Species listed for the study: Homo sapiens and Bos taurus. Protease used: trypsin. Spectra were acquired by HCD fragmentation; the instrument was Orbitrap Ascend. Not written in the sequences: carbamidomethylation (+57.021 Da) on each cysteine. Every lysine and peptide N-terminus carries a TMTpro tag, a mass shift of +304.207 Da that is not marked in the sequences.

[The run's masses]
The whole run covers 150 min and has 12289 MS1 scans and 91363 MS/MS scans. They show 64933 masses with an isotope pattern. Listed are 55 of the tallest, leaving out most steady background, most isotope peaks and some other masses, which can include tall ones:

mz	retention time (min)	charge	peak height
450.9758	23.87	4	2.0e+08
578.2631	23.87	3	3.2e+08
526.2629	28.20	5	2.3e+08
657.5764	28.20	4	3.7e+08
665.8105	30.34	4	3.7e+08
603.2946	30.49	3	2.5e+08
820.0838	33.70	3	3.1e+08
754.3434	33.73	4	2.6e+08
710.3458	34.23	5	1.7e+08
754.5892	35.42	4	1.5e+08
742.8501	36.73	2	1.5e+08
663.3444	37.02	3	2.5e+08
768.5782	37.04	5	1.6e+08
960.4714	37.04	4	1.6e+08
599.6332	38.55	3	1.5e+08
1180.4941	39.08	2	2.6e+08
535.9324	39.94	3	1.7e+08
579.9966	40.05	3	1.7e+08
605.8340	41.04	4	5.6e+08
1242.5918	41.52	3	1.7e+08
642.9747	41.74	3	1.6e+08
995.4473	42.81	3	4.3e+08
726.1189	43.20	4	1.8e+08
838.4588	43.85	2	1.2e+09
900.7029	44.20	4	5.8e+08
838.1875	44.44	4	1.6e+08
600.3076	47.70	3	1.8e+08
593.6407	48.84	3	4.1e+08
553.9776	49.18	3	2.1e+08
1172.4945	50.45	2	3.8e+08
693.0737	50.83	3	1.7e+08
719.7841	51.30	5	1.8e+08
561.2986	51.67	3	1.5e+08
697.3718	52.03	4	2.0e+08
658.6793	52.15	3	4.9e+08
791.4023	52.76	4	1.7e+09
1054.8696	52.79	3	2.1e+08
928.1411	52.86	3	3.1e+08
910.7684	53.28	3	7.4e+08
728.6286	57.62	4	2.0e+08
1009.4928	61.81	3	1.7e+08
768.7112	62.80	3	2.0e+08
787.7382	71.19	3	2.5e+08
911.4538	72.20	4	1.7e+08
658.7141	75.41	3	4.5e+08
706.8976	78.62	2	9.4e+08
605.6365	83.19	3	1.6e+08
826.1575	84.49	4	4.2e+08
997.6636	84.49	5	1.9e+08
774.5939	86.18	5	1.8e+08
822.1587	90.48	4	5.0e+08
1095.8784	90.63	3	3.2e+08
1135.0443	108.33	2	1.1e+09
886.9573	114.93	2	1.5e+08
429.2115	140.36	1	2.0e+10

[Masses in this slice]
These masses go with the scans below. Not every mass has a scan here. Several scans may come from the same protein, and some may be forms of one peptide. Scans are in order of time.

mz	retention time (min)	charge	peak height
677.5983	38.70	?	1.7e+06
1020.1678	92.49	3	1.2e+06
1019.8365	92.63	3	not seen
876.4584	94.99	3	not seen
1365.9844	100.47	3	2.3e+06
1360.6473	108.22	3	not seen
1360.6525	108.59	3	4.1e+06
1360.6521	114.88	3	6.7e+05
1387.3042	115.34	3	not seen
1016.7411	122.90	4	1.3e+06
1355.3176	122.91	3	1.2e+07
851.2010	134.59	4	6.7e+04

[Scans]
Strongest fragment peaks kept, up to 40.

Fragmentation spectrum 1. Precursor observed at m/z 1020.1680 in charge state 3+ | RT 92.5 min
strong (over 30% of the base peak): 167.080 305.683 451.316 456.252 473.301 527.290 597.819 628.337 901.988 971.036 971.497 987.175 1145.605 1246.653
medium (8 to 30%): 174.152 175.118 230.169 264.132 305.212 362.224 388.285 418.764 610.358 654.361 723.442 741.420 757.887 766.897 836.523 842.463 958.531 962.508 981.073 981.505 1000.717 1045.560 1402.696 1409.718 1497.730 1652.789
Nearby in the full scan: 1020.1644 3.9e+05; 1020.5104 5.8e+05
Putative peptide: PAHLLQDDISSS[Phospho]YTTTTTITAPPSR picked at isotope +1 [low]; PAHLLQDDISS[Phospho]SYTTTTTITAPPSR picked at isotope +1 [very low]; PAHLLQDDIS[Phospho]SSYTTTTTITAPPSR picked at isotope +1 [very low]
Source protein: Stearoyl-CoA desaturase (SCD, O00767)
Ions assigned (best match): 175.118 is y1+ | 305.212 is tag ion | 305.683 is b3++ | 362.224 is b4++ | 418.764 is b5++ | 456.252 is y4+ | 473.301 is b2+ | 527.290 is y5+ | 597.819 is b8++ | 610.358 is b3+ | 628.337 is y6+ | 654.361 is b9++ | 723.442 is b4+ | 741.420 is y7+ | 836.523 is b5+ | 842.463 is y8+ | 987.175 is precursor-H3PO4+++ | 1145.605 is y11+ | 1246.653 is y12+ | 1409.718 is y13+ | 1652.789 is y16-H3PO4+

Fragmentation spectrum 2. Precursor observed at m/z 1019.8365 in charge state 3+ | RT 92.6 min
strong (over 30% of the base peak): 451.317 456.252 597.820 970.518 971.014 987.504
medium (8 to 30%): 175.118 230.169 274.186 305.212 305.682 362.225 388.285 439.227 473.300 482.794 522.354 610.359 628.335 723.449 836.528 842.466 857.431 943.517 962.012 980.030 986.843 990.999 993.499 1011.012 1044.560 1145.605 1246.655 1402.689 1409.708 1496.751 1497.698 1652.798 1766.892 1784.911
Putative peptide: PAHLLQDDISS[Phospho]SYTTTTTITAPPSR [low]; PAHLLQDDIS[Phospho]SSYTTTTTITAPPSR [very low]; PAHLLQDDISSS[Phospho]YTTTTTITAPPSR [very low]
Source protein: Stearoyl-CoA desaturase (SCD, O00767)
Ions assigned (best match): 175.118 is y1+ | 305.212 is tag ion | 305.682 is b3++ | 362.225 is b4++ | 439.227 is y4-NH3+ | 456.252 is y4+ | 473.300 is b2+ | 482.794 is b6++ | 597.820 is b8++ | 610.359 is b3+ | 628.335 is y6+ | 723.449 is b4+ | 836.528 is b5+ | 842.466 is y8+ | 857.431 is b13-H3PO4++ | 943.517 is y9+ | 1044.560 is y10+ | 1145.605 is y11+ | 1246.655 is y12+ | 1409.708 is y13+ | 1496.751 is y14+ | 1652.798 is y16-H3PO4+

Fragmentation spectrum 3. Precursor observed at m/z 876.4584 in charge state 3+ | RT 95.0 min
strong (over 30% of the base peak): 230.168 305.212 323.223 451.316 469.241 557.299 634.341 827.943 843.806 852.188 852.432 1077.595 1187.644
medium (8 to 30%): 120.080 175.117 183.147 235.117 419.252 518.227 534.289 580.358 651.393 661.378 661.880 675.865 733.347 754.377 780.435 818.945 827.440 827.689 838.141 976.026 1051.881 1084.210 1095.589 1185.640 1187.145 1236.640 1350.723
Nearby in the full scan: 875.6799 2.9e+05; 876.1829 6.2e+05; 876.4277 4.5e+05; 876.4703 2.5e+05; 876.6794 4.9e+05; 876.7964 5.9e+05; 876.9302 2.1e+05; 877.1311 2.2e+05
Putative peptide: EKGS[Phospho]TLDLSDLEAEK [moderate]; EKGST[Phospho]LDLSDLEAEK [very low]
Source protein: Stearoyl-CoA desaturase (SCD, O00767)
Ions assigned (best match): 305.212 is tag ion | 451.316 is y1+ | 580.358 is y2+ | 651.393 is y3+ | 661.378 is b7-H3PO4++ | 661.880 is b7-H3PO4++ iso1 | 780.435 is y4+ | 818.945 is b10-H3PO4++ | 843.806 is precursor-H3PO4+++

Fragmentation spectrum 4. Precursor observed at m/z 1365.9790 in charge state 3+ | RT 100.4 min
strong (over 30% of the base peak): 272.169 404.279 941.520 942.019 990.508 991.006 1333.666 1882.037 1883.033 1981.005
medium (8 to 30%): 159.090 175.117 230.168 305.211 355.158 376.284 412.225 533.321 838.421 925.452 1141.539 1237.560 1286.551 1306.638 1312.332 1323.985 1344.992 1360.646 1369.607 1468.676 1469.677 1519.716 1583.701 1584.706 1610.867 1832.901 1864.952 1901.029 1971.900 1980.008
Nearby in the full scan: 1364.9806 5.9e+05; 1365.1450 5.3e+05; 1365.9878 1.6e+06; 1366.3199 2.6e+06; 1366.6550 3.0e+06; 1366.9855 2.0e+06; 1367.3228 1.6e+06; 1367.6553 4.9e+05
Putative peptide: VEM[Oxidation]GTSSQNDVDM[Oxidation]SWIPQETLNQINKAS[Phospho]PR [high]
Source protein: Translocon-associated protein subunit alpha (SSR1, P43307)
Ions assigned: 159.090 is Imm-W | 175.117 is y1+ | 272.169 is y2+ | 305.211 is tag ion | 355.158 is int PQE | 376.284 is a1+ | 404.279 is b1+ | 412.225 is y4-H3PO4+ | 533.321 is b2+ | 838.421 is b5+ | 925.452 is b6+ | 941.520 is y14-H3PO4++ | 942.019 is y14-H3PO4++ iso1 | 990.508 is y14++ | 991.006 is y14++ iso1 | 1237.560 is b9-NH3+ | 1369.607 is b10+ | 1468.676 is b11+ | 1469.677 is b11+ iso1 | 1583.701 is b12+ | 1584.706 is b12+ iso1 | 1864.952 is y13-H2O+ | 1882.037 is y14-H3PO4+ | 1883.033 is y14-H3PO4+ iso1 | 1980.008 is y14+ | 1981.005 is y14+ iso1

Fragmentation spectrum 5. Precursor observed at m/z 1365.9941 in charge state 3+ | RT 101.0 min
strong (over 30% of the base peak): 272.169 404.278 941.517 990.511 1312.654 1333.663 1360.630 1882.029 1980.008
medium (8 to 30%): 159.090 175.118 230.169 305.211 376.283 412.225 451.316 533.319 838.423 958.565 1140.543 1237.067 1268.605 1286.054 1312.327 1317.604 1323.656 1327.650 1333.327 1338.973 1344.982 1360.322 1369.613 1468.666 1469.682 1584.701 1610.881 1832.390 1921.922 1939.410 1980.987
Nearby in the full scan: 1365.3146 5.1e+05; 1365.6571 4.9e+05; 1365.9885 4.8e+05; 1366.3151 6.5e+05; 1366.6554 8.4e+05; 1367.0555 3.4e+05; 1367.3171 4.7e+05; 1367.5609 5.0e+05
The same precursor as scan 4. Recurring here: that scan's b2+, b5+, b10+, b11+, y1+, y2+, y14+ and y14++.
Putative peptide: VEM[Oxidation]GTSSQNDVDM[Oxidation]SWIPQETLNQINKAS[Phospho]PR [high]
Source protein: Translocon-associated protein subunit alpha (SSR1, P43307)
Ions assigned: 159.090 is Imm-W | 175.118 is y1+ | 272.169 is y2+ | 305.211 is tag ion | 376.283 is a1+ | 404.278 is b1+ | 412.225 is y4-H3PO4+ | 533.319 is b2+ | 838.423 is b5+ | 941.517 is y14-H3PO4++ | 958.565 is y6-H3PO4+ | 990.511 is y14++ | 1140.543 is b8+ | 1333.327 is precursor-H3PO4+++ | 1369.613 is b10+ | 1468.666 is b11+ | 1469.682 is b11+ iso1 | 1882.029 is y14-H3PO4+ | 1980.008 is y14+

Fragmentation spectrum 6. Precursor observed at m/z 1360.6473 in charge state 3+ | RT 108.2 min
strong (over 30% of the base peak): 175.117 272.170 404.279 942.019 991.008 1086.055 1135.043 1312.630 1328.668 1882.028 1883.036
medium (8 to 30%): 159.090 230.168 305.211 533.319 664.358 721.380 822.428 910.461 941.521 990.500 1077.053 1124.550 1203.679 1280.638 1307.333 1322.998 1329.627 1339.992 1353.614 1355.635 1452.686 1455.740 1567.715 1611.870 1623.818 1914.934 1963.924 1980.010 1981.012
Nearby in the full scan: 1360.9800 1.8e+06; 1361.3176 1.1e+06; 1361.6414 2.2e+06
Against scan 4, the neutral mass is about 16.00 Da lighter. Shared peaks include that scan's b1+, b2+, y1+, y2+, y14+ and y14++. Moved by the same mass: scan 4's b5+ to 822.428, b10+ to 1353.614, b11+ to 1452.686, b12+ to 1567.715.
Putative peptide: VEMGTSSQNDVDM[Oxidation]SWIPQETLNQINKAS[Phospho]PR [high]
Source protein: Translocon-associated protein subunit alpha (SSR1, P43307)
Ions assigned: 159.090 is Imm-W | 175.117 is y1+ | 272.170 is y2+ | 305.211 is tag ion | 404.279 is b1+ | 533.319 is b2+ | 664.358 is b3+ | 721.380 is b4+ | 822.428 is b5+ | 941.521 is y14-H3PO4++ | 942.019 is y14-H3PO4++ iso1 | 990.500 is y14++ | 991.008 is y14++ iso1 | 1124.550 is b8+ | 1353.614 is b10+ | 1355.635 is y20-NH3++ | 1452.686 is b11+ | 1567.715 is b12+ | 1882.028 is y14-H3PO4+ | 1883.036 is y14-H3PO4+ iso1 | 1980.010 is y14+ | 1981.012 is y14+ iso1

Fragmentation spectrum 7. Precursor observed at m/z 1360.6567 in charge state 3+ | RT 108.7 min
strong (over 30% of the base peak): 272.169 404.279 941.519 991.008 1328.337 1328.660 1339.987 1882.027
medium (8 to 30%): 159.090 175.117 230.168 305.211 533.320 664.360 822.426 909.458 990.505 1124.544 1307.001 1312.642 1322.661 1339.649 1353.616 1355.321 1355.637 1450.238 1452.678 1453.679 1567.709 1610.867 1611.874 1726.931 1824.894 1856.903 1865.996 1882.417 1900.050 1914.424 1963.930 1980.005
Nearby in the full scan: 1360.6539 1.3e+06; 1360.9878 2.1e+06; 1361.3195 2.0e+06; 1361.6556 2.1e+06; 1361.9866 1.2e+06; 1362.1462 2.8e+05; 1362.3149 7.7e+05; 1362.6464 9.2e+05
The same precursor as scan 6 and at about the same time. The peaks in common include scan 6's b8+, b10+, b11+, b12+, y1+, y2+, y14+ and y14++.
Putative peptide: VEMGTSSQNDVDM[Oxidation]SWIPQETLNQINKAS[Phospho]PR [high]
Source protein: Translocon-associated protein subunit alpha (SSR1, P43307)
Ions assigned: 159.090 is Imm-W | 175.117 is y1+ | 272.169 is y2+ | 305.211 is tag ion | 404.279 is b1+ | 533.320 is b2+ | 664.360 is b3+ | 822.426 is b5+ | 909.458 is b6+ | 941.519 is y14-H3PO4++ | 990.505 is y14++ | 991.008 is y14++ iso1 | 1124.544 is b8+ | 1353.616 is b10+ | 1452.678 is b11+ | 1453.679 is b11+ iso1 | 1567.709 is b12+ | 1882.027 is y14-H3PO4+ | 1980.005 is y14+

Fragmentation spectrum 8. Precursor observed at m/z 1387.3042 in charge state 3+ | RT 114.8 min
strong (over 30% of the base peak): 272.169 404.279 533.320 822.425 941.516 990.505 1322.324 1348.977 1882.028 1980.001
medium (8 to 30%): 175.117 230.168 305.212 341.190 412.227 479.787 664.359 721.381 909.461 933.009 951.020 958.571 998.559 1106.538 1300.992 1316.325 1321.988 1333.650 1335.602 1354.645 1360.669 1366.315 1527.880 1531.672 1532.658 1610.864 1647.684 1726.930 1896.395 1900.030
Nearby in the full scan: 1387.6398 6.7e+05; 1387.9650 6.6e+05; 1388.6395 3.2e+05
Compared with scan 5, this peptide measures about 63.93 Da heavier. Recurring here: scan 5's b1+, b2+, y1+, y2+, y14+ and y14++.
Putative peptide: VEMGTSS[Phospho]QNDVDM[Oxidation]SWIPQETLNQINKAS[Phospho]PR [high]
Source protein: Translocon-associated protein subunit alpha (SSR1, P43307)
Ions assigned: 175.117 is y1+ | 272.169 is y2+ | 305.212 is tag ion | 341.190 is y3-H3PO4+ | 404.279 is b1+ | 412.227 is y4-H3PO4+ | 479.787 is y6-H3PO4++ | 533.320 is b2+ | 664.359 is b3+ | 721.381 is b4+ | 822.425 is b5+ | 909.461 is b6+ | 941.516 is y14-H3PO4++ | 958.571 is y6-H3PO4+ | 990.505 is y14++ | 1106.538 is b8-H3PO4+ | 1335.602 is b10-H3PO4+ | 1354.645 is precursor-H3PO4+++ | 1527.880 is y11-H3PO4+ | 1532.658 is b11+ | 1647.684 is b12+ | 1882.028 is y14-H3PO4+ | 1980.001 is y14+

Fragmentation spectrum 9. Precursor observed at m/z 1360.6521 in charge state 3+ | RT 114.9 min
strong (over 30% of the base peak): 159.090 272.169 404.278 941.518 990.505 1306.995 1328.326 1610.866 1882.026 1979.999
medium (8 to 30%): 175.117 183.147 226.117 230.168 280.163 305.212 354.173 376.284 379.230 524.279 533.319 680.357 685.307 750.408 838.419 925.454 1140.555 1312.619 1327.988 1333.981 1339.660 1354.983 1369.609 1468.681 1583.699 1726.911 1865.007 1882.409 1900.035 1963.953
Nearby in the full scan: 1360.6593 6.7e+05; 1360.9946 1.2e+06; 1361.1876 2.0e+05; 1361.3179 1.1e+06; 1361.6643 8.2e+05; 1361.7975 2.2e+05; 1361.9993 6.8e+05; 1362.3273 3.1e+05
The same precursor as scan 7, but 6 min later. A modification may sit on another residue here, which would move the fragments between the two sites. The peaks in common include scan 7's b1+, b2+, y1+, y2+, y14+ and y14++.
Putative peptide: VEM[Oxidation]GTSSQNDVDMSWIPQETLNQINKAS[Phospho]PR [high]
Source protein: Translocon-associated protein subunit alpha (SSR1, P43307)
Ions assigned: 159.090 is Imm-W | 175.117 is y1+ | 226.117 is int PQ | 272.169 is y2+ | 305.212 is tag ion | 376.284 is a1+ | 404.278 is b1+ | 533.319 is b2+ | 680.357 is b3+ | 838.419 is b5+ | 925.454 is b6+ | 941.518 is y14-H3PO4++ | 990.505 is y14++ | 1327.988 is precursor-H3PO4+++ | 1354.983 is precursor-NH3+++ | 1369.609 is b10+ | 1468.681 is b11+ | 1583.699 is b12+ | 1882.026 is y14-H3PO4+ | 1979.999 is y14+

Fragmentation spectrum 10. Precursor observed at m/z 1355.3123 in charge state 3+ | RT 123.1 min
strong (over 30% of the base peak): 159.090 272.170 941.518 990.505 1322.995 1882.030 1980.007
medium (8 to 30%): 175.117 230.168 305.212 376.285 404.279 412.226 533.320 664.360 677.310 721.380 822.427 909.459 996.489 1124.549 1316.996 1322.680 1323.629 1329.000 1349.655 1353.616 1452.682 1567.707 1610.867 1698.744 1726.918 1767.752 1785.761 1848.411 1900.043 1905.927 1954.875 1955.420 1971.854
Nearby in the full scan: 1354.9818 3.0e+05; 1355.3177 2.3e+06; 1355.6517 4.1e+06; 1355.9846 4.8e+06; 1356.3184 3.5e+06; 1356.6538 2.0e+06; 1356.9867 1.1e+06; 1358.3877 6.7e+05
Relative to scan 6, the neutral mass is about 16.01 Da lighter. Shared peaks include scan 6's b8+, b10+, b11+, b12+, y1+, y2+, y14+ and y14++.
Putative peptide: VEMGTSSQNDVDMSWIPQETLNQINKAS[Phospho]PR [very high]
Source protein: Translocon-associated protein subunit alpha (SSR1, P43307)
Ions assigned: 159.090 is Imm-W | 175.117 is y1+ | 272.170 is y2+ | 305.212 is tag ion | 376.285 is a1+ | 404.279 is b1+ | 412.226 is y4-H3PO4+ | 533.320 is b2+ | 664.360 is b3+ | 721.380 is b4+ | 822.427 is b5+ | 909.459 is b6+ | 941.518 is y14-H3PO4++ | 990.505 is y14++ | 996.489 is b7+ | 1124.549 is b8+ | 1353.616 is b10+ | 1452.682 is b11+ | 1567.707 is b12+ | 1698.744 is b13+ | 1767.752 is b14-H2O+ | 1882.030 is y14-H3PO4+ | 1971.854 is b15+ | 1980.007 is y14+

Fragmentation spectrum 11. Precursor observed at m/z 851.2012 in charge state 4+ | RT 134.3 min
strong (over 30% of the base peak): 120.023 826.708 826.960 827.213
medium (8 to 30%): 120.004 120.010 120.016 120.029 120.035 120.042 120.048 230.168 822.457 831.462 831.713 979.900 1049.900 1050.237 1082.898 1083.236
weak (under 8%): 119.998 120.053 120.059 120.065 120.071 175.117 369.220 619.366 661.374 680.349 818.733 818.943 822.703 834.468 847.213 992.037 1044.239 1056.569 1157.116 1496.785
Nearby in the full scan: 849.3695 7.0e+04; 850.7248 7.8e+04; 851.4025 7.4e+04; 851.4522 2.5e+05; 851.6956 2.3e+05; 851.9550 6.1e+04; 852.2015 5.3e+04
Putative peptide: EKGS[Phospho]TLDLSDLEAEKLVMFQR [very low]; EKGST[Phospho]LDLSDLEAEKLVMFQR [very low]; EKGSTLDLS[Phospho]DLEAEKLVMFQR [very low]
Source protein: Stearoyl-CoA desaturase (SCD, O00767), if the peptide is right
Ions assigned (best match): 175.117 is y1+ | 661.374 is b7-H3PO4++ | 680.349 is y5+ | 818.943 is b10-H3PO4++ | 826.708 is precursor-H3PO4++++ | 826.960 is precursor-H3PO4++++ iso1 | 827.213 is precursor-H3PO4++++ iso2 | 834.468 is y11++ | 992.037 is y14++

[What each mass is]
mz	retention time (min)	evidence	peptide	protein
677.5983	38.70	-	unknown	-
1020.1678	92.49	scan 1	PAHLLQDDISSS[Phospho]YTTTTTITAPPSR picked at isotope +1 (site uncertain)	SCD
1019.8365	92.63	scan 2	PAHLLQDDISS[Phospho]SYTTTTTITAPPSR (site uncertain)	SCD
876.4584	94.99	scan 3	EKGS[Phospho]TLDLSDLEAEK (site uncertain)	SCD
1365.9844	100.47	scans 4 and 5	VEM[Oxidation]GTSSQNDVDM[Oxidation]SWIPQETLNQINKAS[Phospho]PR	SSR1
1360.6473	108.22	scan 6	VEMGTSSQNDVDM[Oxidation]SWIPQETLNQINKAS[Phospho]PR	SSR1
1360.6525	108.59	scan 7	VEMGTSSQNDVDM[Oxidation]SWIPQETLNQINKAS[Phospho]PR	SSR1
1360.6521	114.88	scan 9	VEM[Oxidation]GTSSQNDVDMSWIPQETLNQINKAS[Phospho]PR	SSR1
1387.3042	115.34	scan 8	VEMGTSS[Phospho]QNDVDM[Oxidation]SWIPQETLNQINKAS[Phospho]PR	SSR1
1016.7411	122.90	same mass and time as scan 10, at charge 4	VEMGTSSQNDVDMSWIPQETLNQINKAS[Phospho]PR	SSR1
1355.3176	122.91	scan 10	VEMGTSSQNDVDMSWIPQETLNQINKAS[Phospho]PR	SSR1
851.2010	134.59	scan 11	EKGS[Phospho]TLDLSDLEAEKLVMFQR (only a guess)	SCD, if the peptide is right

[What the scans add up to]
- Scans 1, 2 and 3: 2 peptides of Stearoyl-CoA desaturase (SCD, O00767). These scans cover residues 2-26 and 195-209 of its 359 residues. Scan 11 may belong here too.